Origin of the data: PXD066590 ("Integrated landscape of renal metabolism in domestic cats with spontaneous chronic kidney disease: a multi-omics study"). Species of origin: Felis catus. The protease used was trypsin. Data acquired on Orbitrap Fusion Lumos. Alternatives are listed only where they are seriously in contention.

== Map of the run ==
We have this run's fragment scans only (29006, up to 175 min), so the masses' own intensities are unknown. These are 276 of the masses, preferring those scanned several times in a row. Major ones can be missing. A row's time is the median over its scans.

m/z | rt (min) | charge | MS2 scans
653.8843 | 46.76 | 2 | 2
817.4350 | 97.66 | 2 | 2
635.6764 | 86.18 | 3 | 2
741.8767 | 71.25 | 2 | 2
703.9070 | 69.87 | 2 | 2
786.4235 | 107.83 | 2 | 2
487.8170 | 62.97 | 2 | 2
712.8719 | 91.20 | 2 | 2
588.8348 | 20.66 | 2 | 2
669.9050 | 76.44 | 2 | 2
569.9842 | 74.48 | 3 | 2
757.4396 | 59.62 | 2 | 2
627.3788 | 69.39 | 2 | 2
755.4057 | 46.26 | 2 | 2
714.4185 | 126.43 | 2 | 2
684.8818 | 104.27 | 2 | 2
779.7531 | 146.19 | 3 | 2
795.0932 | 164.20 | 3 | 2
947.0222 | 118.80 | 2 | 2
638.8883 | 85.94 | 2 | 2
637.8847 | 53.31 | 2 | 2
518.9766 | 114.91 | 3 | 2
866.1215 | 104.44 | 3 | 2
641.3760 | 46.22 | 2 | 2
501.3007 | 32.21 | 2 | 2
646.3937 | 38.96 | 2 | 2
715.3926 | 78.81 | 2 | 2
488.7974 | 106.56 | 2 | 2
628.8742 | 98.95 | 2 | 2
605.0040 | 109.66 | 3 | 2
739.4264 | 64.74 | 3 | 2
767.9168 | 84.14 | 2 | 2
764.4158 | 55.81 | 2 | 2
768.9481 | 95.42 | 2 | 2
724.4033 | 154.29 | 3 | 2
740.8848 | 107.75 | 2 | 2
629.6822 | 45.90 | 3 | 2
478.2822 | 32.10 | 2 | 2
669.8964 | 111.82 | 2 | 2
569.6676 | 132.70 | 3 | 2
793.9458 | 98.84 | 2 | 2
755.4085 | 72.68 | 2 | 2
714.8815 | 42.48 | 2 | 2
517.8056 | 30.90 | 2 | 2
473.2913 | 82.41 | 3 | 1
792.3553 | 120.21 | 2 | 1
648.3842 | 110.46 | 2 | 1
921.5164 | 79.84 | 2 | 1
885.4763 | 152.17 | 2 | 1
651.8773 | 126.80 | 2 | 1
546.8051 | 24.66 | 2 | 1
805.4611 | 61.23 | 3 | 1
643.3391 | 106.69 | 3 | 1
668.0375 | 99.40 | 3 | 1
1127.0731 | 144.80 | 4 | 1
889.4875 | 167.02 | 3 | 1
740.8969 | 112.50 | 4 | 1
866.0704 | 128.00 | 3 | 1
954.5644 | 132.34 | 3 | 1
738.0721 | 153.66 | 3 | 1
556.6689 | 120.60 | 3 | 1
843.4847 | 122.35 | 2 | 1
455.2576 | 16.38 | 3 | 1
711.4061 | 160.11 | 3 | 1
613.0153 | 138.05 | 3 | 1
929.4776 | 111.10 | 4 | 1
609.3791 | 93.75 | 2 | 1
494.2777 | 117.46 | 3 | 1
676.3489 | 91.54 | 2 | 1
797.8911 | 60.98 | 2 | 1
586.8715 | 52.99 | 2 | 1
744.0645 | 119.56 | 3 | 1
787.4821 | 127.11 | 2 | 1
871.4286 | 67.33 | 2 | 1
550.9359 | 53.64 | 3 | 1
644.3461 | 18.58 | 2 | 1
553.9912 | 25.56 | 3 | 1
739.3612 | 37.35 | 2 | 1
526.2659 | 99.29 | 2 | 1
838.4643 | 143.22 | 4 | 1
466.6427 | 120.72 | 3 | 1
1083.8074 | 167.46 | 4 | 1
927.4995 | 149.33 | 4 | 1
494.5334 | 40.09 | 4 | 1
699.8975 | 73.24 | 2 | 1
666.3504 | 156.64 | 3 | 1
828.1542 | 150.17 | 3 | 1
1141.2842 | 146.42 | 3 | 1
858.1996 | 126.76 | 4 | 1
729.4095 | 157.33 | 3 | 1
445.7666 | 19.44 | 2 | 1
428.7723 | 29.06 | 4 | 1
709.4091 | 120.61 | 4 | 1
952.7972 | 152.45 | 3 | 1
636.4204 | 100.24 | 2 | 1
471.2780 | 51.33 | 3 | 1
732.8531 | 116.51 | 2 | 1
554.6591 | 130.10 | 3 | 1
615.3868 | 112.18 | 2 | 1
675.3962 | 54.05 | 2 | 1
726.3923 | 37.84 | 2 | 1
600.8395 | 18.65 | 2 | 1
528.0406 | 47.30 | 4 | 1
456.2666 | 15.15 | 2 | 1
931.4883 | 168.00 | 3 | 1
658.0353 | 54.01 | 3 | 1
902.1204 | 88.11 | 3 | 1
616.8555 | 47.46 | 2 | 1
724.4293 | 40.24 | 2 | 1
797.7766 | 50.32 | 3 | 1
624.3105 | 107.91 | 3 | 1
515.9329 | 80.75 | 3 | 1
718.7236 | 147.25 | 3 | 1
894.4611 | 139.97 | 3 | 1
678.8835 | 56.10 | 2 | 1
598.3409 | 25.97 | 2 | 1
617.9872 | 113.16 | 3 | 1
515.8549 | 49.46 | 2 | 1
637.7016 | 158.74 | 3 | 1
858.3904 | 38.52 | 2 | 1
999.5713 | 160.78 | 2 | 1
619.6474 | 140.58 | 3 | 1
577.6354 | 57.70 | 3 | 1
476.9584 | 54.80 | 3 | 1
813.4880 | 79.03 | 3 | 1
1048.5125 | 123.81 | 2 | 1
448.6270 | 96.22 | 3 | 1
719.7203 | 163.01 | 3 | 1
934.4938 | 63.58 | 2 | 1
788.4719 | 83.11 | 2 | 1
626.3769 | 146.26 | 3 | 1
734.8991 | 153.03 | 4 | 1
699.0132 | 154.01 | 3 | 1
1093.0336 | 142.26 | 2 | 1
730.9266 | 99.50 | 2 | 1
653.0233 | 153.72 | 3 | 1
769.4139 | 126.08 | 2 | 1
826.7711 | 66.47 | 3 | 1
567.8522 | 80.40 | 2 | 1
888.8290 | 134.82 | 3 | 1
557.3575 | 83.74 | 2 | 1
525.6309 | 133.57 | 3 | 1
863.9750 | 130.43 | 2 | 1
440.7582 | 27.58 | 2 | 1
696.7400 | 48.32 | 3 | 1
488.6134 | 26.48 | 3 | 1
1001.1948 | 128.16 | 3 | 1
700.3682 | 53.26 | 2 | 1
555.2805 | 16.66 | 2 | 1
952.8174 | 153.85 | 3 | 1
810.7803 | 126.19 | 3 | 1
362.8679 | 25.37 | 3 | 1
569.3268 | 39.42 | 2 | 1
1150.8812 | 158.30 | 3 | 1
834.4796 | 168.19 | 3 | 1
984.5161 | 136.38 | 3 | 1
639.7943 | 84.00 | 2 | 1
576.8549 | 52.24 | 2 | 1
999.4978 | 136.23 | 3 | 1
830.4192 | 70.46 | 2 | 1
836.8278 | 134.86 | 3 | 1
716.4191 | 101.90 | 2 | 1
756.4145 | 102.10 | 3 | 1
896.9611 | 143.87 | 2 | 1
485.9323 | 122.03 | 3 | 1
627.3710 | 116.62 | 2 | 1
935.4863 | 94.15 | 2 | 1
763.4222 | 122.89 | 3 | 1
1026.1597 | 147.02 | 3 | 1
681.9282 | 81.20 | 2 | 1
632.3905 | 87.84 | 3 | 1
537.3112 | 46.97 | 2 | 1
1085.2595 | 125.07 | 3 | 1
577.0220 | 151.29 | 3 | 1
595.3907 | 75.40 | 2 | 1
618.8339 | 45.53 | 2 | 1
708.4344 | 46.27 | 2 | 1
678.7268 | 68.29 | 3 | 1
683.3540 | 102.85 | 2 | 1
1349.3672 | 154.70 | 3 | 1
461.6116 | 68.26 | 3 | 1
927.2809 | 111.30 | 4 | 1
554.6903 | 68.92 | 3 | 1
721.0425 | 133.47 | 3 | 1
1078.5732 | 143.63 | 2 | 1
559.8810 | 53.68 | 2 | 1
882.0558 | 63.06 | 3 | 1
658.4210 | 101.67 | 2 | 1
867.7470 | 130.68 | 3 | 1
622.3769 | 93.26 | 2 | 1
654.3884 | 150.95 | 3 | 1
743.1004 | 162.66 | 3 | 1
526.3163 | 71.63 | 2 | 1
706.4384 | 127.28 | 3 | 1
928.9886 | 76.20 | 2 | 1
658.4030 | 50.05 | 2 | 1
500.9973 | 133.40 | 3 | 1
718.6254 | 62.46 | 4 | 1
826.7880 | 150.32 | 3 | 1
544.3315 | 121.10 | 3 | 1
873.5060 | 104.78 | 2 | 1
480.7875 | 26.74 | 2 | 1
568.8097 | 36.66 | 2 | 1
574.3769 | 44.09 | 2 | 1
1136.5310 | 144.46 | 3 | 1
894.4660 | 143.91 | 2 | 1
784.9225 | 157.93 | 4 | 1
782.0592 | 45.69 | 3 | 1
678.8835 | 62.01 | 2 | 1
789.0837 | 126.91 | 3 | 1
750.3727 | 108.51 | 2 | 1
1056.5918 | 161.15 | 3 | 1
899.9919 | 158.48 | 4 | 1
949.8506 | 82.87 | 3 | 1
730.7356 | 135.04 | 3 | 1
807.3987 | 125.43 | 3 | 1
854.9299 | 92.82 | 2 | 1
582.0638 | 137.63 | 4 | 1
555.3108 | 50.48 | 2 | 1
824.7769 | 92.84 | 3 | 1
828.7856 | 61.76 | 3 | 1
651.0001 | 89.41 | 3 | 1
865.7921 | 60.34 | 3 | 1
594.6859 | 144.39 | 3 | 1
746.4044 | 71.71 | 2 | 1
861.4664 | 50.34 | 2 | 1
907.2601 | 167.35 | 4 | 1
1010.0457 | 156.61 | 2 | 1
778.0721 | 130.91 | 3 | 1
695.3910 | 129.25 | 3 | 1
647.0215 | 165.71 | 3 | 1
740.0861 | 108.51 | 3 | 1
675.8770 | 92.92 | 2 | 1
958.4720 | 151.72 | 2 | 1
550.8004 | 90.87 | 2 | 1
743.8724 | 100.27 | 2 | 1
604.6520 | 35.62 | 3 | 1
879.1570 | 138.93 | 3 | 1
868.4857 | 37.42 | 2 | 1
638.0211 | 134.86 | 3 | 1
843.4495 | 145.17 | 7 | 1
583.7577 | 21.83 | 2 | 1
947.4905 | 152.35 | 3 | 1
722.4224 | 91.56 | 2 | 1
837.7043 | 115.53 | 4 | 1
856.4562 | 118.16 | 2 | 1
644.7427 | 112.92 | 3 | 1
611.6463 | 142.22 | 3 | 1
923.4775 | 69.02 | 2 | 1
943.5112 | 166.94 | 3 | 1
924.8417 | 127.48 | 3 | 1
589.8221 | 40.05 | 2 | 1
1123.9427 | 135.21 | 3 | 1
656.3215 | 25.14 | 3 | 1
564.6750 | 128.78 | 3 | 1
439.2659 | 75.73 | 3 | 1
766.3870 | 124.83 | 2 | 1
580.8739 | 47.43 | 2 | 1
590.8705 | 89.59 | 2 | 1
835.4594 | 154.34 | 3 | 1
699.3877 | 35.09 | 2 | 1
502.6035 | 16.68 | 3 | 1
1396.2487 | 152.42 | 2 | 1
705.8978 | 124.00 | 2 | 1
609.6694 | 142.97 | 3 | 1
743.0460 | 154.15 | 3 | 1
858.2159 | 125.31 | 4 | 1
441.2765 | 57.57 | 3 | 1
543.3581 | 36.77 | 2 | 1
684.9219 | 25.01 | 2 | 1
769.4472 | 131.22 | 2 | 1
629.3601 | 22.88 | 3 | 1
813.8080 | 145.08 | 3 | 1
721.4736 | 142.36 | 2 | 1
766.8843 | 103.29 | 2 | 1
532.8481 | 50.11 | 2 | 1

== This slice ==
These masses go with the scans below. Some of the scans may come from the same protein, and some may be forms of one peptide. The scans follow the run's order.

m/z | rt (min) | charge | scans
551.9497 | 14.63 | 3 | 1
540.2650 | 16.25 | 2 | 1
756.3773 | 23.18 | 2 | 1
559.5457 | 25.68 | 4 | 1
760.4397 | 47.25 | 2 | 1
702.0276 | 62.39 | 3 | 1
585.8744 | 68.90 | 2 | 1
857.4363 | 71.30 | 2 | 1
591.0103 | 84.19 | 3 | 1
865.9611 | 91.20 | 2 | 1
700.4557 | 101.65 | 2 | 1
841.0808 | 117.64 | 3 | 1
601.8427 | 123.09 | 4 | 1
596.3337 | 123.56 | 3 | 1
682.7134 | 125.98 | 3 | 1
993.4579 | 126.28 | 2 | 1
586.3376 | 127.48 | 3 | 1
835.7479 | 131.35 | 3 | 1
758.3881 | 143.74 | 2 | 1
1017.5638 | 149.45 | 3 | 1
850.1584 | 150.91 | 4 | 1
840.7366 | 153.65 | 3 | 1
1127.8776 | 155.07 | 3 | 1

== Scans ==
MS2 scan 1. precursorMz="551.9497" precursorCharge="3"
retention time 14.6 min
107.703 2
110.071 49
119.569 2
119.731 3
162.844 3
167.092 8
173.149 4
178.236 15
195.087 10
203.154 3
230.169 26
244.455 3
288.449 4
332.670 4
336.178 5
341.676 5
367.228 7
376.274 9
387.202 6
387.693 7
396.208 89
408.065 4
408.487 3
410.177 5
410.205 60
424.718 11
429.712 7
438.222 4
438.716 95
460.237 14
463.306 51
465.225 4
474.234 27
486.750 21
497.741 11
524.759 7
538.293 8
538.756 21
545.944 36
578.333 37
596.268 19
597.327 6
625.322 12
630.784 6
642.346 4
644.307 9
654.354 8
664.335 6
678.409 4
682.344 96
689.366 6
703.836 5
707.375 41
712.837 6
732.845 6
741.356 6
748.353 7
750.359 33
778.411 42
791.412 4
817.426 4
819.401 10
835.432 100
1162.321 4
What each peak is:
* 376.274 = y1 +K[TMT6plex]
* 463.306 = y2 +S
* 578.333 = y3 +D
* 707.375 = y4 +E
* 778.411 = y5 +A
* 835.432 = y6 +G
* 486.750 = y7++ +H
* 644.307 = y11++
* 367.228 = b1 +[TMT6plex]-H
* 538.293 = b3 +GN
* 625.322 = b4 +S
* 682.344 = b5 +G
* 341.676 = b5++
* 819.401 = b6 +H
* 410.205 = b6++
* 438.716 = b7++ +G
* 474.234 = b8++ +A
* 538.756 = b9++ +E
* 596.268 = b10++ +D
* 689.366 = y4-H2O
* 817.426 = y6-H2O
* 664.335 = b5-H2O
* 332.670 = b5-H2O++
* 429.712 = b7-H2O++
* 465.225 = b8-H2O++
* 630.784 = b11-H2O++
* 597.327 = a4
* 654.354 = a5
* 791.412 = a6
* 545.944 = prec-H2O+++
* 167.092 = int(GH-CO)
* 195.087 = int(GH)
* 110.071 = immonium H
* 230.169 = whole tag
Candidate sequences:
1. [TMT6plex]-HGNSGHGAEDSK[TMT6plex] (confidence 0.99)

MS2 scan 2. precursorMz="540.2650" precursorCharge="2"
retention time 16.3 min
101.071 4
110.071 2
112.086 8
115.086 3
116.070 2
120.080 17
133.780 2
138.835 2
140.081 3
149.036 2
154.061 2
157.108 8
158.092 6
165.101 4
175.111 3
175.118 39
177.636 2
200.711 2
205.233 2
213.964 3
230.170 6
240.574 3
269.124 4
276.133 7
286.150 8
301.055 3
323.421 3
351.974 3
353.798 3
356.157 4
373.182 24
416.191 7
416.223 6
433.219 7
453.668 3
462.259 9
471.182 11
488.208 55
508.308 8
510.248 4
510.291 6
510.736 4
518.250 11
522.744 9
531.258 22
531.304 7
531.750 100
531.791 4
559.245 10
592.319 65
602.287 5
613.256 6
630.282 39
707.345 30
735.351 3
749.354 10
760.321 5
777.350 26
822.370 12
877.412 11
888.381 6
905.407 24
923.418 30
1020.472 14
What each peak is:
* 175.118 = y1 +R
* 592.319 = y5
* 707.345 = y6 +D
* 822.370 = y7 +D
* 923.418 = y8 +T
* 373.182 = b3 +RTD
* 488.208 = b4 +D
* 559.245 = b5 +A
* 630.282 = b6 +A
* 777.350 = b7 +F
* 905.407 = b8 +Q
* 157.108 = y1-H2O
* 158.092 = y1-NH3
* 286.150 = y2-NH3
* 433.219 = y3-NH3
* 356.157 = b3-NH3
* 471.182 = b4-NH3
* 613.256 = b6-NH3
* 760.321 = b7-NH3
* 888.381 = b8-NH3
* 602.287 = a6
* 749.354 = a7
* 877.412 = a8
* 531.258 = prec-H2O++
* 531.750 = prec-NH3++
* 276.133 = int(FQ)
* 101.071 = immonium Q
* 112.086 = immonium R-NH3
* 120.080 = immonium F
Candidate sequences:
1. RTDDAAFQR (confidence 0.99)

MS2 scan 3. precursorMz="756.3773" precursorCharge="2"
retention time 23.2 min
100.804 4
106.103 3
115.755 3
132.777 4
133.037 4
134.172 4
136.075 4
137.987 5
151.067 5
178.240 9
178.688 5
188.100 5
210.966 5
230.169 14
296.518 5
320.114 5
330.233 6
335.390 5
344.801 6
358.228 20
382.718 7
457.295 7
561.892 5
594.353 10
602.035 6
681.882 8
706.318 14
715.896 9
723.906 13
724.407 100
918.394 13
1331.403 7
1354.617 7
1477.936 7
What each peak is:
* 706.318 = y5
* 918.394 = y7 +PD
* 358.228 = b1 +[TMT6plex]-Q
* 457.295 = b2 +V
* 594.353 = b3 +H
* 330.233 = a1
* 230.169 = whole tag
Candidate sequences:
1. [TMT6plex]-QVHPDIEC[Carbamidomethyl]ER (confidence 0.90)

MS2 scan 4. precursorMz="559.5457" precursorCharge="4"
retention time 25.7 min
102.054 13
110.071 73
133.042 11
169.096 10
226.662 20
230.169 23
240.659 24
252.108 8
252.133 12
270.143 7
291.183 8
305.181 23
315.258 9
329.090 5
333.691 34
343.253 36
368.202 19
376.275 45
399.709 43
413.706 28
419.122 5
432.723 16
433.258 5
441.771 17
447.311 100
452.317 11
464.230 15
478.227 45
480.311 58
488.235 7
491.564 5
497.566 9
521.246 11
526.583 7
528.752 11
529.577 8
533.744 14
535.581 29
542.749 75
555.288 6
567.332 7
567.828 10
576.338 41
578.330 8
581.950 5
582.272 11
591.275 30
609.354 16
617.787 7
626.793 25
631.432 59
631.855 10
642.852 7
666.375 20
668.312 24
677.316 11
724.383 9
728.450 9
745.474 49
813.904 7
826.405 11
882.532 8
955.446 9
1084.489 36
What each peak is:
* 376.275 = y1 +K[TMT6plex]
* 447.311 = y2 +A
* 631.432 = y4 +AL
* 745.474 = y5 +N
* 882.532 = y6 +H
* 441.771 = y6++
* 576.338 = y9++ +PAT
* 813.904 = y13++
* 343.253 = b1 +[TMT6plex]-I
* 480.311 = b2 +H
* 240.659 = b2++
* 609.354 = b3 +E
* 305.181 = b3++
* 666.375 = b4 +G
* 333.691 = b4++
* 826.405 = b5 +C[Carbamidomethyl]
* 413.706 = b5++
* 955.446 = b6 +E
* 478.227 = b6++
* 1084.489 = b7 +E
* 542.749 = b7++
* 591.275 = b8++ +P
* 626.793 = b9++ +A
* 677.316 = b10++ +T
* 497.566 = b11+++ +H
* 535.581 = b12+++ +N
* 728.450 = y5-NH3
* 433.258 = y6-NH3++
* 567.332 = y9-H2O++
* 567.828 = y9-NH3++
* 631.855 = y10-H2O++
* 533.744 = b7-H2O++
* 582.272 = b8-H2O++
* 617.787 = b9-H2O++
* 668.312 = b10-H2O++
* 315.258 = a1
* 452.317 = a2
* 555.288 = prec-NH3++++
* 169.096 = int(PA)
* 252.108 = int(HN)
* 252.133 = int(PAT-H2O)
* 270.143 = int(PAT)
* 419.122 = int(C[Carbamidomethyl]EE)
* 521.246 = int(PATHN)
* 102.054 = immonium E
* 110.071 = immonium H
* 133.042 = immonium C(cam)
* 230.169 = whole tag
Candidate sequences:
1. [TMT6plex]-IHEGC[Carbamidomethyl]EEPATHNALAK[TMT6plex] (confidence 0.99)

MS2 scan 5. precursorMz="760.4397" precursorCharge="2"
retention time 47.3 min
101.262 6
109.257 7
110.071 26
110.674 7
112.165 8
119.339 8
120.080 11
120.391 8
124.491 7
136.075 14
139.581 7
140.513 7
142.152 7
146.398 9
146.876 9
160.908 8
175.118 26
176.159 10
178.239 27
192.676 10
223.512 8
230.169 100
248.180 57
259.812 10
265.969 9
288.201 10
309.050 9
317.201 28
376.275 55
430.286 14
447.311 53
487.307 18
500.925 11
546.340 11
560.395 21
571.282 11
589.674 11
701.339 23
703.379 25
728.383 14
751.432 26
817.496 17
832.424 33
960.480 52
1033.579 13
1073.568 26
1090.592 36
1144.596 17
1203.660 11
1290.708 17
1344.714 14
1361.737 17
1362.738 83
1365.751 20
What each peak is:
* 376.275 = y1 +K[TMT6plex]
* 447.311 = y2 +A
* 560.395 = y3 +I
* 817.496 = y5 +EQ
* 1090.592 = y8 +GSE
* 317.201 = b1 +[TMT6plex]-S
* 430.286 = b2 +L
* 487.307 = b3 +G
* 703.379 = b5 +SE
* 832.424 = b6 +E
* 960.480 = b7 +Q
* 1073.568 = b8 +I
* 1144.596 = b9 +A
* 751.432 = prec-H2O++
* 230.169 = whole tag
Candidate sequences:
1. [TMT6plex]-SLGSEEQIAK[TMT6plex] (confidence 0.99)

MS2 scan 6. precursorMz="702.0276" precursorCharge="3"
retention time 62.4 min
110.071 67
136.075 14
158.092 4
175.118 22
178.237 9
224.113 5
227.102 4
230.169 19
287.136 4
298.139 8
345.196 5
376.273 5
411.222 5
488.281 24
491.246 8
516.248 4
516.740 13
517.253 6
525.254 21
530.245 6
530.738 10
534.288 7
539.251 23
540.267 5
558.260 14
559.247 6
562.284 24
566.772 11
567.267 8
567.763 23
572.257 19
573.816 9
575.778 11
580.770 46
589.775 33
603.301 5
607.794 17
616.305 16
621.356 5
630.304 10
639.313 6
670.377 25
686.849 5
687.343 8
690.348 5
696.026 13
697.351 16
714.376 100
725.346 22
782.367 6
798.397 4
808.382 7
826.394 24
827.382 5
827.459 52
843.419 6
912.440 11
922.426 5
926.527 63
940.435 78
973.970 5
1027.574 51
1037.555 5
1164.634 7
What each peak is:
* 175.118 = y1 +R
* 488.281 = y4 +ALE
* 714.376 = y6 +PE
* 827.459 = y7 +L
* 926.527 = y8 +V
* 1027.574 = y9 +T
* 1164.634 = y10 +H
* 491.246 = b2 +[TMT6plex]-TC[Carbamidomethyl]
* 562.284 = b3 +A
* 725.346 = b4 +Y
* 826.394 = b5 +T
* 940.435 = b6 +N
* 539.251 = b7++ +H
* 589.775 = b8++ +T
* 639.313 = b9++ +V
* 158.092 = y1-NH3
* 287.136 = y2-NH3
* 697.351 = y6-NH3
* 573.816 = y10-H2O++
* 808.382 = b5-H2O
* 922.426 = b6-H2O
* 530.245 = b7-H2O++
* 530.738 = b7-NH3++
* 580.770 = b8-H2O++
* 630.304 = b9-H2O++
* 686.849 = b10-H2O++
* 687.343 = b10-NH3++
* 534.288 = a3
* 798.397 = a5
* 912.440 = a6
* 696.026 = prec-H2O+++
* 227.102 = int(PE)
* 298.139 = int(PEA)
* 411.222 = int(LPEA)
* 540.267 = int(PEALE)
* 110.071 = immonium H
* 136.075 = immonium Y
* 230.169 = whole tag
Candidate sequences:
1. [TMT6plex]-TC[Carbamidomethyl]AYTNHTVLPEALER (confidence 0.99)

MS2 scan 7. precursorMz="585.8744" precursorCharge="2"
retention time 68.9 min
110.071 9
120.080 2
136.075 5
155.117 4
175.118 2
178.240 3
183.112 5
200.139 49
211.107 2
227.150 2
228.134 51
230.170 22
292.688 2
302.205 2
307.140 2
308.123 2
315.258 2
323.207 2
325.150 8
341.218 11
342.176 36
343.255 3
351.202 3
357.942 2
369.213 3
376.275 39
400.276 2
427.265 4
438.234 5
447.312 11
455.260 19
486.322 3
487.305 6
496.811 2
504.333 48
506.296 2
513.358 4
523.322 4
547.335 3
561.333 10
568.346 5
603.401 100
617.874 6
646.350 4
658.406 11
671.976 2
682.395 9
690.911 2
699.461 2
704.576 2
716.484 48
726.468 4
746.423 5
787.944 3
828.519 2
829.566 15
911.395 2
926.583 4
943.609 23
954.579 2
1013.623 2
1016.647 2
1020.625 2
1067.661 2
What each peak is:
* 376.275 = y1 +K[TMT6plex]
* 504.333 = y2 +Q
* 603.401 = y3 +V
* 716.484 = y4 +I
* 829.566 = y5 +L
* 943.609 = y6 +N
* 228.134 = b2 +NI
* 342.176 = b3 +N
* 455.260 = b4 +L
* 568.346 = b5 +I
* 486.322 = y2-H2O
* 487.305 = y2-NH3
* 699.461 = y4-NH3
* 926.583 = y6-NH3
* 211.107 = b2-NH3
* 325.150 = b3-NH3
* 438.234 = b4-NH3
* 200.139 = a2
* 427.265 = a4
* 341.218 = int(INL)
* 230.170 = whole tag
Candidate sequences:
1. NINLIVQK[TMT6plex] (confidence 0.99)

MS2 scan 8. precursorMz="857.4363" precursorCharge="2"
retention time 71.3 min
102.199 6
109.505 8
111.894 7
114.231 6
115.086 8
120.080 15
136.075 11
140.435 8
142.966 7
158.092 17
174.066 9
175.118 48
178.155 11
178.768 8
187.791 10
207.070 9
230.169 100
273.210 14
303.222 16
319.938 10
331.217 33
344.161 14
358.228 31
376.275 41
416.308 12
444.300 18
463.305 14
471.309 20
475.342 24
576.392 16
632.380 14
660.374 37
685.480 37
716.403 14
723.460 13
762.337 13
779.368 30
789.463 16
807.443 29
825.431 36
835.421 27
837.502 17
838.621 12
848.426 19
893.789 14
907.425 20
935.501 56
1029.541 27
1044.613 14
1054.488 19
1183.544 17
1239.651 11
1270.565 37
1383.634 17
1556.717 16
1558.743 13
What each peak is:
* 175.118 = y1 +R
* 779.368 = y6
* 907.425 = y7 +Q
* 1054.488 = y8 +F
* 1183.544 = y9 +E
* 1270.565 = y10 +S
* 331.217 = b1 +[TMT6plex]-T
* 444.300 = b2 +I
* 660.374 = b4 +SE
* 807.443 = b5 +F
* 935.501 = b6 +Q
* 158.092 = y1-NH3
* 762.337 = y6-NH3
* 303.222 = a1
* 416.308 = a2
* 632.380 = a4
* 848.426 = prec-H2O++
* 120.080 = immonium F
* 136.075 = immonium Y
* 230.169 = whole tag
Candidate sequences:
1. [TMT6plex]-TISEFQPTYQDR (confidence 0.99)

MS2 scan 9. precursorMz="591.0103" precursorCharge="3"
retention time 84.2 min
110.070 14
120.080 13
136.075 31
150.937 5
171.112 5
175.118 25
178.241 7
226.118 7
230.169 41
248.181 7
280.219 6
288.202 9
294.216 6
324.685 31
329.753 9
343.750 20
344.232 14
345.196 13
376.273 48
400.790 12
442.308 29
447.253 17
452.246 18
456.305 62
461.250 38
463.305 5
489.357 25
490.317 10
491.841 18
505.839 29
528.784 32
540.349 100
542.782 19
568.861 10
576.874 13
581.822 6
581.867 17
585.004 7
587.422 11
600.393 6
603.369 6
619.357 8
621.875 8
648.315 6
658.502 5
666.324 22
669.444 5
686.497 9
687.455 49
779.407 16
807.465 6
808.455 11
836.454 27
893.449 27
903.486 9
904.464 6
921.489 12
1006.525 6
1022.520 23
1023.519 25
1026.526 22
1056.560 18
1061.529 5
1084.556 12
What each peak is:
* 376.273 = y1 +K[TMT6plex]
* 489.357 = y2 +L
* 687.455 = y4 +PT
* 344.232 = y4++
* 324.685 = b3++ +[TMT6plex]-RFD
* 921.489 = b6 +VSS
* 461.250 = b6++
* 1084.556 = b7 +Y
* 542.782 = b7++
* 669.444 = y4-H2O
* 903.486 = b6-H2O
* 904.464 = b6-NH3
* 452.246 = b6-H2O++
* 1056.560 = a7
* 585.004 = prec-H2O+++
* 120.080 = immonium F
* 136.075 = immonium Y
* 230.169 = whole tag
Candidate sequences:
1. [TMT6plex]-RFDVSSYPTLK[TMT6plex] (confidence 0.99)

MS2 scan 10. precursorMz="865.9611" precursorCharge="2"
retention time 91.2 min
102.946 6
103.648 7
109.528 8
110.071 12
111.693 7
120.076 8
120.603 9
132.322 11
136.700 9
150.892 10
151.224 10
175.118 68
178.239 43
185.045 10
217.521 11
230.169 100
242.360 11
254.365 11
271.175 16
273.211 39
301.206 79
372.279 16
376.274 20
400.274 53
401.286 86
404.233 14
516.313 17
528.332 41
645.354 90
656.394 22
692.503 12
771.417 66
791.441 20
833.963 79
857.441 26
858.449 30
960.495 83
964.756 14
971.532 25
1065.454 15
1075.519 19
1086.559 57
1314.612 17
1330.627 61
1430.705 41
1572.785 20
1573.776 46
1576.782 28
What each peak is:
* 175.118 = y1 +R
* 401.286 = y3 +LI
* 516.313 = y4 +D
* 645.354 = y5 +E
* 960.495 = y8 +SLD
* 1075.519 = y9 +D
* 1430.705 = y12 +VQQ
* 301.206 = b1 +[TMT6plex]-A
* 400.274 = b2 +V
* 528.332 = b3 +Q
* 656.394 = b4 +Q
* 771.417 = b5 +D
* 858.449 = b6 +S
* 971.532 = b7 +L
* 1086.559 = b8 +D
* 1330.627 = b10 +ED
* 271.175 = y2-NH3
* 1314.612 = y11-NH3
* 273.211 = a1
* 372.279 = a2
* 857.441 = prec-NH3++
* 230.169 = whole tag
Candidate sequences:
1. [TMT6plex]-AVQQDSLDEDLIR (confidence 0.99)

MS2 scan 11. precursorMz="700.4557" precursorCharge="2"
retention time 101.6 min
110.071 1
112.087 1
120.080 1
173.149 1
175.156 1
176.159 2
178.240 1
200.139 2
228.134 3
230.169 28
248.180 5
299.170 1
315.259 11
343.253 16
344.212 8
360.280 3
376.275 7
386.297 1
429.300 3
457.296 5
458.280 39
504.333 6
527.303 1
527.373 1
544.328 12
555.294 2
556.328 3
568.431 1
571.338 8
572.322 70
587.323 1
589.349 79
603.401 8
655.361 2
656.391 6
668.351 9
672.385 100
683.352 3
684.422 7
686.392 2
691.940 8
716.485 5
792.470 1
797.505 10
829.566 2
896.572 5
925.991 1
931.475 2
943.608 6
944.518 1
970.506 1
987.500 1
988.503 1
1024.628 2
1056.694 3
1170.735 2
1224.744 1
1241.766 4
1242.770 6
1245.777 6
Relative to scan 7, the neutral mass is about 229.16 Da heavier. Shared peaks include that scan's y1, y2, y3, y4, y5 and y6. Moved by the same mass: scan 7's b2 to 457.296, b3 to 571.338, b4 to 684.422, b5 to 797.505.
What each peak is:
* 376.275 = y1 +K[TMT6plex]
* 504.333 = y2 +Q
* 603.401 = y3 +V
* 716.485 = y4 +I
* 829.566 = y5 +L
* 943.608 = y6 +N
* 1056.694 = y7 +I
* 344.212 = b1 +[TMT6plex]-N
* 457.296 = b2 +I
* 571.338 = b3 +N
* 684.422 = b4 +L
* 797.505 = b5 +I
* 896.572 = b6 +V
* 1024.628 = b7 +Q
* 429.300 = a2
* 691.940 = prec-NH3++
* 230.169 = whole tag
Candidate sequences:
1. [TMT6plex]-NINLIVQK[TMT6plex] (confidence 0.99)

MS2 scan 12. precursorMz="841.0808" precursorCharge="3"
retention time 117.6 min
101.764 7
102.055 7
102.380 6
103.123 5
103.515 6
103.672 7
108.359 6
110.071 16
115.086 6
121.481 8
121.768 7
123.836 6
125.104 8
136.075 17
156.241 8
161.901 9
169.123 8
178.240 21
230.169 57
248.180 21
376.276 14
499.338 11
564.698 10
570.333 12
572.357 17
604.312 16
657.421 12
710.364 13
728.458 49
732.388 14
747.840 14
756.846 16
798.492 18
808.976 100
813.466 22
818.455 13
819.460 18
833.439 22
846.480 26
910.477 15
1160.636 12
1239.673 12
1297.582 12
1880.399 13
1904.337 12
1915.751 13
What each peak is:
* 910.477 = y7
* 572.357 = b4
* 732.388 = b5 +C[Carbamidomethyl]
* 833.439 = b6 +T
* 1297.582 = b10
* 570.333 = y5-CH4SO
* 846.480 = y7-CH4SO
* 1160.636 = y10-CH4SO
* 604.312 = y10-NH3++
* 102.055 = immonium E
* 136.075 = immonium Y
* 230.169 = whole tag
Candidate sequences:
1. [TMT6plex]-VTAAC[Carbamidomethyl]TYEGDNTVLYLQM[Oxidation]AR (confidence 0.90)

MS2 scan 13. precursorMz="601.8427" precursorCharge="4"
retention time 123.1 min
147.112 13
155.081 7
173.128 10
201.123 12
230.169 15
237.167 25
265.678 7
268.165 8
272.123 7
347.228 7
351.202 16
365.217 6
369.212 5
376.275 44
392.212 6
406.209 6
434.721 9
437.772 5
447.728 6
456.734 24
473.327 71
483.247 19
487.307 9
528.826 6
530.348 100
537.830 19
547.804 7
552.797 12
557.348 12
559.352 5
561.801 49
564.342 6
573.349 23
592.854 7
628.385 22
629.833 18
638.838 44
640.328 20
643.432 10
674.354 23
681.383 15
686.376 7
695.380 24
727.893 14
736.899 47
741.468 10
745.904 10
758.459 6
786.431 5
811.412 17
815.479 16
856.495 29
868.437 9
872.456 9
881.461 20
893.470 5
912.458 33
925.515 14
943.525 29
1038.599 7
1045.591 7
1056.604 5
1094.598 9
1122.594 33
What each peak is:
* 376.275 = y1 +K[TMT6plex]
* 473.327 = y2 +P
* 237.167 = y2++
* 530.348 = y3 +G
* 265.678 = y3++
* 643.432 = y4 +I
* 758.459 = y5 +D
* 815.479 = y6 +G
* 674.354 = b4
* 811.412 = b5 +H
* 406.209 = b5++
* 912.458 = b6 +T
* 456.734 = b6++
* 1122.594 = b8 +PL
* 561.801 = b8++
* 638.838 = b10++ +PG
* 695.380 = b11++ +I
* 745.904 = b12++ +T
* 881.461 = b15++ +VGD
* 447.728 = b6-H2O++
* 552.797 = b8-H2O++
* 629.833 = b10-H2O++
* 686.376 = b11-H2O++
* 736.899 = b12-H2O++
* 786.431 = b13-H2O++
* 872.456 = b15-H2O++
* 1094.598 = a8
* 155.081 = int(PG)
* 173.128 = int(TV-CO)
* 201.123 = int(TV)
* 268.165 = int(LPG)
* 272.123 = int(VGD)
* 365.217 = int(PLPG)
* 369.212 = int(PGIT)
* 230.169 = whole tag
Candidate sequences:
1. [TMT6plex]-SLEDHTPLPGITVGDIGPK[TMT6plex] (confidence 0.99)

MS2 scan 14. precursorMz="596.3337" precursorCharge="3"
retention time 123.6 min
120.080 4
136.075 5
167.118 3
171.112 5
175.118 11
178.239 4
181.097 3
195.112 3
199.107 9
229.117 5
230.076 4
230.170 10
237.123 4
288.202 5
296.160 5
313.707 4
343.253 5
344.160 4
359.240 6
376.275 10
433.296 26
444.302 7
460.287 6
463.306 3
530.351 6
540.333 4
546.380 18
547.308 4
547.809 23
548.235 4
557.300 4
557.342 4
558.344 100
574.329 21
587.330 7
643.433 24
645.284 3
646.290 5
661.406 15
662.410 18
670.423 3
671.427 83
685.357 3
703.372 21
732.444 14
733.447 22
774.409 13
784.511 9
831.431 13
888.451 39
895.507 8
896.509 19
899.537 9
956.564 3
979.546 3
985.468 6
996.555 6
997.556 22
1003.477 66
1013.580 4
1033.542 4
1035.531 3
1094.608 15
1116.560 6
What each peak is:
* 175.118 = y1 +R
* 288.202 = y2 +L
* 359.240 = y3 +A
* 460.287 = y4 +T
* 574.329 = y5 +N
* 703.372 = y6 +E
* 774.409 = y7 +A
* 831.431 = y8 +G
* 888.451 = y9 +G
* 1003.477 = y10 +D
* 1116.560 = y11 +L
* 343.253 = b1 +[TMT6plex]-L
* 444.302 = b2 +T
* 558.344 = b3 +N
* 671.427 = b4 +I
* 784.511 = b5 +L
* 899.537 = b6 +D
* 956.564 = b7 +G
* 1013.580 = b8 +G
* 557.300 = y5-NH3
* 685.357 = y6-H2O
* 985.468 = y10-H2O
* 540.333 = b3-H2O
* 996.555 = b8-NH3
* 530.351 = a3
* 643.433 = a4
* 229.117 = int(LD)
* 230.076 = int(DGG)
* 230.170 = whole tag
Candidate sequences:
1. [TMT6plex]-LTNILDGGAENTALR (confidence 0.99)

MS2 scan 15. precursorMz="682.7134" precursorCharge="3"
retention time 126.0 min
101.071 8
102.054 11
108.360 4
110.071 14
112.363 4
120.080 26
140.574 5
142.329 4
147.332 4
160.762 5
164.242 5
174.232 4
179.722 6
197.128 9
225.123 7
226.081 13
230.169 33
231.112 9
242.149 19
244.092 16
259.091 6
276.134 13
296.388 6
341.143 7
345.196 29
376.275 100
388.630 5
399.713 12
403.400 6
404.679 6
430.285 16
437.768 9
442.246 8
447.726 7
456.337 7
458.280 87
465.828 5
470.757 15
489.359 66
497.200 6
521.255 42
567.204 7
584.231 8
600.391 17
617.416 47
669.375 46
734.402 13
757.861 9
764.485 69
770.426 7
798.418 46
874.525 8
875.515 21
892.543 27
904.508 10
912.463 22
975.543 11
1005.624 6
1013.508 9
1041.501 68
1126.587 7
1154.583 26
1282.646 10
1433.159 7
What each peak is:
* 376.275 = y1 +K[TMT6plex]
* 489.359 = y2 +I
* 617.416 = y3 +Q
* 764.485 = y4 +F
* 892.543 = y5 +Q
* 1005.624 = y6 +L
* 345.196 = b1 +[TMT6plex]-D
* 458.280 = b2 +I
* 669.375 = b4 +PN
* 798.418 = b5 +E
* 912.463 = b6 +N
* 1041.501 = b7 +E
* 1154.583 = b8 +L
* 1282.646 = b9 +Q
* 600.391 = y3-NH3
* 875.515 = y5-NH3
* 430.285 = a2
* 770.426 = a5
* 1013.508 = a7
* 1126.587 = a8
* 226.081 = int(NE-H2O)
* 242.149 = int(LQ)
* 244.092 = int(NE)
* 276.134 = int(QF)
* 341.143 = int(PNE)
* 584.231 = int(PNENE)
* 101.071 = immonium Q
* 102.054 = immonium E
* 120.080 = immonium F
* 230.169 = whole tag
Candidate sequences:
1. [TMT6plex]-DIPNENELQFQIK[TMT6plex] (confidence 0.99)

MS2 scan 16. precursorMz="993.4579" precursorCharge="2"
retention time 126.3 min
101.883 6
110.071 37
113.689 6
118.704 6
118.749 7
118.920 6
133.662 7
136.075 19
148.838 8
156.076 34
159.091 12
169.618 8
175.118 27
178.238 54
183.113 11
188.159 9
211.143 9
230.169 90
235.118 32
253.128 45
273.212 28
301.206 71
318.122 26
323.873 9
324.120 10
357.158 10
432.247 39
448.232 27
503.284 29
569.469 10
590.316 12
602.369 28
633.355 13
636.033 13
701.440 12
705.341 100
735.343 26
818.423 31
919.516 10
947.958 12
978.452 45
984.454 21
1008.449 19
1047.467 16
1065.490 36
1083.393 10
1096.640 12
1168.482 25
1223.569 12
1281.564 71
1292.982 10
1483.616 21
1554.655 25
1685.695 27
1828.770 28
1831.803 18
What each peak is:
* 175.118 = y1 +R
* 448.232 = y3 +LC[Carbamidomethyl]
* 735.343 = y6 +GTE
* 1008.449 = y8 +SW
* 1168.482 = y9 +C[Carbamidomethyl]
* 1281.564 = y10 +L
* 1483.616 = y12 +SD
* 1554.655 = y13 +A
* 1685.695 = y14 +M
* 301.206 = b1 +[TMT6plex]-A
* 432.247 = b2 +M
* 503.284 = b3 +A
* 590.316 = b4 +S
* 705.341 = b5 +D
* 818.423 = b6 +L
* 978.452 = b7 +C[Carbamidomethyl]
* 1065.490 = b8 +S
* 318.122 = y2-NH3
* 1047.467 = b8-H2O
* 273.212 = a1
* 984.454 = prec-H2O++
* 159.091 = immonium W
* 230.169 = whole tag
Candidate sequences:
1. [TMT6plex]-AMASDLC[Carbamidomethyl]SWGTELC[Carbamidomethyl]R (confidence 0.99)

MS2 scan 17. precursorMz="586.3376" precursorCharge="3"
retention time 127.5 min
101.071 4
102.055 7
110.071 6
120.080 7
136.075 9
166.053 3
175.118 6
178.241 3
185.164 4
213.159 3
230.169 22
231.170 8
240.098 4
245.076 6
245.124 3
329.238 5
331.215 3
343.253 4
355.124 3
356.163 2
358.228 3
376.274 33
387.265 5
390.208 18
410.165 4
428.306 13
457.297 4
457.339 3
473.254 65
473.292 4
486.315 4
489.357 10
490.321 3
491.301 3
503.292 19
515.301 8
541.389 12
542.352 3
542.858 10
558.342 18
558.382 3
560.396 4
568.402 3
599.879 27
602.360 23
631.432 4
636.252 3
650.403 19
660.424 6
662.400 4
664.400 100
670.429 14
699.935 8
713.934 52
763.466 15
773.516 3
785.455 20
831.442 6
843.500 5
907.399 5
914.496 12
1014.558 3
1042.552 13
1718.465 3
What each peak is:
* 175.118 = y1 +R
* 390.208 = y4 +GAS
* 503.292 = y5 +L
* 602.360 = y6 +V
* 358.228 = y7++ +L
* 843.500 = y8 +Q
* 329.238 = b1 +[TMT6plex]-V
* 428.306 = b2 +V
* 541.389 = b3 +I
* 670.429 = b4 +E
* 785.455 = b5 +D
* 914.496 = b6 +E
* 1042.552 = b7 +Q
* 245.124 = y2-NH3
* 1014.558 = a7
* 101.071 = immonium Q
* 102.055 = immonium E
* 230.169 = whole tag
Candidate sequences:
1. [TMT6plex]-VVIEDEQLVLGASR (confidence 0.99)

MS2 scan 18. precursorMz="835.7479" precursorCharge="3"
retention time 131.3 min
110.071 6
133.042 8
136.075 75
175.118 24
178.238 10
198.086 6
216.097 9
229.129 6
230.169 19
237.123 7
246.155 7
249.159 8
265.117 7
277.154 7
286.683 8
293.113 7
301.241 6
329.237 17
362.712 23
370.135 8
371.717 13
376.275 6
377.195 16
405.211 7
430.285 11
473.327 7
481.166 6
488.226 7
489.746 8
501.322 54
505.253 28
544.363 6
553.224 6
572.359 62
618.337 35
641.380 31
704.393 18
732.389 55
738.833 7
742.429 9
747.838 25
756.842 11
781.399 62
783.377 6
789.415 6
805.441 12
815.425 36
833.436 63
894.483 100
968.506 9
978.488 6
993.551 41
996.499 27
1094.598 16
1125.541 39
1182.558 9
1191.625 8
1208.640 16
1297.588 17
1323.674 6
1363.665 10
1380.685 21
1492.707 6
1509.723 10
Compared with scan 12, this peptide measures about 16.00 Da lighter. The peaks in common include scan 12's b4, b5, b6 and b10. Shifted by that mass: that scan's y7 to 894.483.
What each peak is:
* 175.118 = y1 +R
* 246.155 = y2 +A
* 377.195 = y3 +M
* 505.253 = y4 +Q
* 618.337 = y5 +L
* 781.399 = y6 +Y
* 894.483 = y7 +L
* 993.551 = y8 +V
* 1094.598 = y9 +T
* 1208.640 = y10 +N
* 1323.674 = y11 +D
* 1380.685 = y12 +G
* 1509.723 = y13 +E
* 329.237 = b1 +[TMT6plex]-V
* 430.285 = b2 +T
* 501.322 = b3 +A
* 572.359 = b4 +A
* 732.389 = b5 +C[Carbamidomethyl]
* 833.436 = b6 +T
* 996.499 = b7 +Y
* 1125.541 = b8 +E
* 1182.558 = b9 +G
* 1297.588 = b10 +D
* 229.129 = y2-NH3
* 488.226 = y4-NH3
* 1191.625 = y10-NH3
* 1363.665 = y12-NH3
* 1492.707 = y13-NH3
* 815.425 = b6-H2O
* 978.488 = b7-H2O
* 301.241 = a1
* 473.327 = a3
* 544.363 = a4
* 704.393 = a5
* 805.441 = a6
* 968.506 = a7
* 198.086 = int(NT-H2O)
* 216.097 = int(NT)
* 237.123 = int(TY-CO)
* 249.159 = int(LY-CO)
* 265.117 = int(TY)
* 277.154 = int(LY)
* 293.113 = int(YE)
* 405.211 = int(YLQ)
* 133.042 = immonium C(cam)
* 136.075 = immonium Y
* 230.169 = whole tag
Candidate sequences:
1. [TMT6plex]-VTAAC[Carbamidomethyl]TYEGDNTVLYLQMAR (confidence 0.99)

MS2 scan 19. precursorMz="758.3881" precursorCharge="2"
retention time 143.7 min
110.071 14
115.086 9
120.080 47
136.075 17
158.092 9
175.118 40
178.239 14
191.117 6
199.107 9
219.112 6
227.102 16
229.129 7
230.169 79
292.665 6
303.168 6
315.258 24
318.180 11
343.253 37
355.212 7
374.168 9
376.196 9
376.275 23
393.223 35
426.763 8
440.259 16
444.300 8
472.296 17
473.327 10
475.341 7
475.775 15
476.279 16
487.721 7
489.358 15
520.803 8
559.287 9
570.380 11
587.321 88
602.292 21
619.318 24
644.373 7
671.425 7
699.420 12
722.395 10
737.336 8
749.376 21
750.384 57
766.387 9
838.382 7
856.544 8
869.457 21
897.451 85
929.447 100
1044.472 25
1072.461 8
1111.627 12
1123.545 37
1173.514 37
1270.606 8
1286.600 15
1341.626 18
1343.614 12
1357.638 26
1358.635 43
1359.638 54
What each peak is: none made
Candidate sequences: none found

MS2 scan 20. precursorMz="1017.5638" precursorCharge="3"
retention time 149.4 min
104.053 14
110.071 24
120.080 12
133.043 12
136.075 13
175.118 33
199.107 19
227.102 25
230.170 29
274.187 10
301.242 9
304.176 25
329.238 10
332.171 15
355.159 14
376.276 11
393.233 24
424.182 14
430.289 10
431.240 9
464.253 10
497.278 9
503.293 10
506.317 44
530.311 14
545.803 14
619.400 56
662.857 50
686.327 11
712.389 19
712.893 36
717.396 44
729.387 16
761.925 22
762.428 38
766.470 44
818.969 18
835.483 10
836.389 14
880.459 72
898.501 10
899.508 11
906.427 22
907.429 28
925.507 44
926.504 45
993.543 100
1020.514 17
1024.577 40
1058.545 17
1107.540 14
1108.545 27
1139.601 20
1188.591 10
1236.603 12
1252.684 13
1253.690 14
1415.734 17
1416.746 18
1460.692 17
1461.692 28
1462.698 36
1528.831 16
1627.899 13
What each peak is:
* 175.118 = y1 +R
* 503.293 = y4 +IQS
* 729.387 = y6 +PE
* 925.507 = y8 +PV
* 1024.577 = y9 +V
* 1139.601 = y10 +D
* 1252.684 = y11 +I
* 1528.831 = y13 +IY
* 1627.899 = y14 +V
* 329.238 = b1 +[TMT6plex]-V
* 430.289 = b2 +T
* 717.396 = b5 +ASE
* 880.459 = b6 +Y
* 993.543 = b7 +L
* 662.857 = b10++ +PPH
* 712.389 = b11++ +V
* 761.925 = b12++ +V
* 301.242 = a1
* 199.107 = int(PE-CO)
* 227.102 = int(PE)
* 332.171 = int(PPH)
* 431.240 = int(PPHV)
* 530.311 = int(PPHVV)
* 110.071 = immonium H
* 136.075 = immonium Y
* 230.170 = whole tag
* 762.428 = b12++ M+1
* 1253.690 = y11 M+1
Candidate sequences:
1. [TMT6plex]-VTASEYLPPHVVIYIDVPVPEIQSR (confidence 0.99)
Probable second peptide in the scan: [TMT6plex]-YLLFC[Carbamidomethyl]MENSAEPEQSLAC[Carbamidomethyl]QC[Carbamidomethyl]LVR (3+, m/z 1016.48): y2 274.187, b2 506.317, b3 619.400, b4 766.470, y7 906.427, b5 926.504, y12 1460.692

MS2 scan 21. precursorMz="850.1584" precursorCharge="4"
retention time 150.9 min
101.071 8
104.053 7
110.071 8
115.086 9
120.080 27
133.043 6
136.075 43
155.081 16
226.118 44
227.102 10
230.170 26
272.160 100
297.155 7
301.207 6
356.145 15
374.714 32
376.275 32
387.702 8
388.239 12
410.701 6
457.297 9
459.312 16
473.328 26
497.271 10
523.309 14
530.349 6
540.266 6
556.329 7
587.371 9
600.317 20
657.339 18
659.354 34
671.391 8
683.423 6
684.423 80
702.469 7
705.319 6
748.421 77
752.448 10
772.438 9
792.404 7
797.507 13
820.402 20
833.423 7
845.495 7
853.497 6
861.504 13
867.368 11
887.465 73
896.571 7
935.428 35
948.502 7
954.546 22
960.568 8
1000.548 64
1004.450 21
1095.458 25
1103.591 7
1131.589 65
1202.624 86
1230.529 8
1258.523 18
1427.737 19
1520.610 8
What each peak is:
* 376.275 = y1 +K[TMT6plex]
* 523.309 = y2 +M[Oxidation]
* 748.421 = y4 +PQ
* 374.714 = y4++
* 861.504 = y5 +I
* 960.568 = y6 +V
* 301.207 = b1 +[TMT6plex]-A
* 388.239 = b2 +S
* 600.317 = b4 +PD
* 657.339 = b5 +G
* 820.402 = b6 +Y
* 935.428 = b7 +D
* 1095.458 = b8 +C[Carbamidomethyl]
* 1258.523 = b9 +Y
* 1520.610 = b11 +FD
* 459.312 = y2-CH4SO
* 587.371 = y3-CH4SO
* 684.423 = y4-CH4SO
* 797.507 = y5-CH4SO
* 896.571 = y6-CH4SO
* 457.297 = a3
* 792.404 = a6
* 1230.529 = a9
* 101.071 = immonium Q
* 104.053 = immonium M
* 120.080 = immonium F
* 133.043 = immonium C(cam)
* 136.075 = immonium Y
* 230.170 = whole tag
Candidate sequences:
1. [TMT6plex]-ASPDGYDC[Carbamidomethyl]YFDNVGGEFSNIVIPQM[Oxidation]K[TMT6plex] (confidence 0.99)

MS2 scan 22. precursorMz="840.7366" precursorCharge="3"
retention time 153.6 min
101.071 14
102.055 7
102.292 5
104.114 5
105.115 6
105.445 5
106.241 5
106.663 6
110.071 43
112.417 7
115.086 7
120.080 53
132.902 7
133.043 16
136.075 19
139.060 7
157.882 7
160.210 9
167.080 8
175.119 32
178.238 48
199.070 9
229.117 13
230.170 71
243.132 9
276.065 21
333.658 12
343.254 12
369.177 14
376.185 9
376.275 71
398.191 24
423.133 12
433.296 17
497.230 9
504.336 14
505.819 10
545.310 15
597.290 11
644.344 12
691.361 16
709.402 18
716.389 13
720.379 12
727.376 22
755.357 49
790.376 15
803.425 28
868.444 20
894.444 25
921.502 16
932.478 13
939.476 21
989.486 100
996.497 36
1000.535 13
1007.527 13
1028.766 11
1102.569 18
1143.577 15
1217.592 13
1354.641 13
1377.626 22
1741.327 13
What each peak is:
* 175.119 = y1 +R
* 716.389 = y6
* 803.425 = y7 +S
* 932.478 = y8 +E
* 989.486 = y9 +G
* 1102.569 = y10 +I
* 1217.592 = y11 +D
* 1377.626 = y12 +C[Carbamidomethyl]
* 597.290 = b3 +[TMT6plex]-GM[Oxidation]Y
* 755.357 = b5 +SA
* 868.444 = b6 +L
* 939.476 = b7 +A
* 996.497 = b8 +G
* 1143.577 = b9 +F
* 691.361 = b5-CH4SO
* 423.133 = int(FC[Carbamidomethyl]D)
* 102.055 = immonium E
* 120.080 = immonium F
* 133.043 = immonium C(cam)
* 136.075 = immonium Y
* 230.170 = whole tag
Candidate sequences:
1. [TMT6plex]-GM[Oxidation]YSALAGFC[Carbamidomethyl]DIGESLEEAVR (confidence 0.99)

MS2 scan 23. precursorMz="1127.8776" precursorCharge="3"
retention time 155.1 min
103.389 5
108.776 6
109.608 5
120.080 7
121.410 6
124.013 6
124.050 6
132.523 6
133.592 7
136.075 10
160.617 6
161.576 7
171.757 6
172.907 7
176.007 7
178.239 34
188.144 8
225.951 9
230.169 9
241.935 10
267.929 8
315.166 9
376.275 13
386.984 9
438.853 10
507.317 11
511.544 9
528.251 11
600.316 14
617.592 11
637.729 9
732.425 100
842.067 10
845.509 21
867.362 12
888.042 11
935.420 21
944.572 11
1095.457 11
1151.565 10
Relative to scan 21, this peptide measures about 15.99 Da lighter. Shared peaks include that scan's b4, b7, b8 and y1. Moved by the same mass: that scan's y2 to 507.317, y4 to 732.425, y5 to 845.509, y6 to 944.572.
What each peak is:
* 376.275 = y1 +K[TMT6plex]
* 507.317 = y2 +M
* 732.425 = y4 +PQ
* 845.509 = y5 +I
* 944.572 = y6 +V
* 600.316 = b4
* 935.420 = b7 +GYD
* 1095.457 = b8 +C[Carbamidomethyl]
* 315.166 = int(SNI)
* 120.080 = immonium F
* 136.075 = immonium Y
* 230.169 = whole tag
Candidate sequences:
1. [TMT6plex]-ASPDGYDC[Carbamidomethyl]YFDNVGGEFSNIVIPQMK[TMT6plex] (confidence 0.90)

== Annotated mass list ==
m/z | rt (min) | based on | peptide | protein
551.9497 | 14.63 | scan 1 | [TMT6plex]-HGNSGHGAEDSK[TMT6plex] | SAA1
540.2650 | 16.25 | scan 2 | RTDDAAFQR | S100A4
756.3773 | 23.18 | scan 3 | [TMT6plex]-QVHPDIEC[Carbamidomethyl]ER | ACOX2
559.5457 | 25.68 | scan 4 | [TMT6plex]-IHEGC[Carbamidomethyl]EEPATHNALAK[TMT6plex] | CLTC
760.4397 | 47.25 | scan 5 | [TMT6plex]-SLGSEEQIAK[TMT6plex] | ACOX2
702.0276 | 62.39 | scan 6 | [TMT6plex]-TC[Carbamidomethyl]AYTNHTVLPEALER | PYGL
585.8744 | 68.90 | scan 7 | NINLIVQK[TMT6plex] | AP2B1
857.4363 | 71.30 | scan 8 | [TMT6plex]-TISEFQPTYQDR | ATP1B1
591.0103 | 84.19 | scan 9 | [TMT6plex]-RFDVSSYPTLK[TMT6plex] | PDIA4
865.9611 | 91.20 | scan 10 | [TMT6plex]-AVQQDSLDEDLIR | UBA1
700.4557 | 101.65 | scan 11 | [TMT6plex]-NINLIVQK[TMT6plex] | AP2B1
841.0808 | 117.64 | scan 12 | [TMT6plex]-VTAAC[Carbamidomethyl]TYEGDNTVLYLQM[Oxidation]AR | ACOX2
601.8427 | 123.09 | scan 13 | [TMT6plex]-SLEDHTPLPGITVGDIGPK[TMT6plex] | ACOX2
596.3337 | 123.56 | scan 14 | [TMT6plex]-LTNILDGGAENTALR | ACOX2
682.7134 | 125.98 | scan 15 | [TMT6plex]-DIPNENELQFQIK[TMT6plex] | AP2B1
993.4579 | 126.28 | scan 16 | [TMT6plex]-AMASDLC[Carbamidomethyl]SWGTELC[Carbamidomethyl]R | ACOX2
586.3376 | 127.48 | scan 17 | [TMT6plex]-VVIEDEQLVLGASR | TWF2
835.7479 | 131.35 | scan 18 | [TMT6plex]-VTAAC[Carbamidomethyl]TYEGDNTVLYLQMAR | ACOX2
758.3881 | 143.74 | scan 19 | unknown | -
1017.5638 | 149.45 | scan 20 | [TMT6plex]-VTASEYLPPHVVIYIDVPVPEIQSR | NDUFA10
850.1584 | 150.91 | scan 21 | [TMT6plex]-ASPDGYDC[Carbamidomethyl]YFDNVGGEFSNIVIPQM[Oxidation]K[TMT6plex] | PTGR1
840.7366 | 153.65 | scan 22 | [TMT6plex]-GM[Oxidation]YSALAGFC[Carbamidomethyl]DIGESLEEAVR | NUDT13
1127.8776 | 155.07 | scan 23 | [TMT6plex]-ASPDGYDC[Carbamidomethyl]YFDNVGGEFSNIVIPQMK[TMT6plex] | PTGR1

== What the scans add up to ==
- Scans 3, 5, 12, 13, 14, 16 and 18: 6 peptides of Acyl-coenzyme A oxidase (ACOX2, A0ABI7YSE2). These scans cover residues 17-26, 36-50, 128-137, 226-244, 395-409 and 430-449 of its 681 residues.
- Scans 7, 11 and 15: 2 peptides of AP complex subunit beta (AP2B1, A0ABI7YT77). These scans cover residues 305-312 and 857-869 of its 951 residues.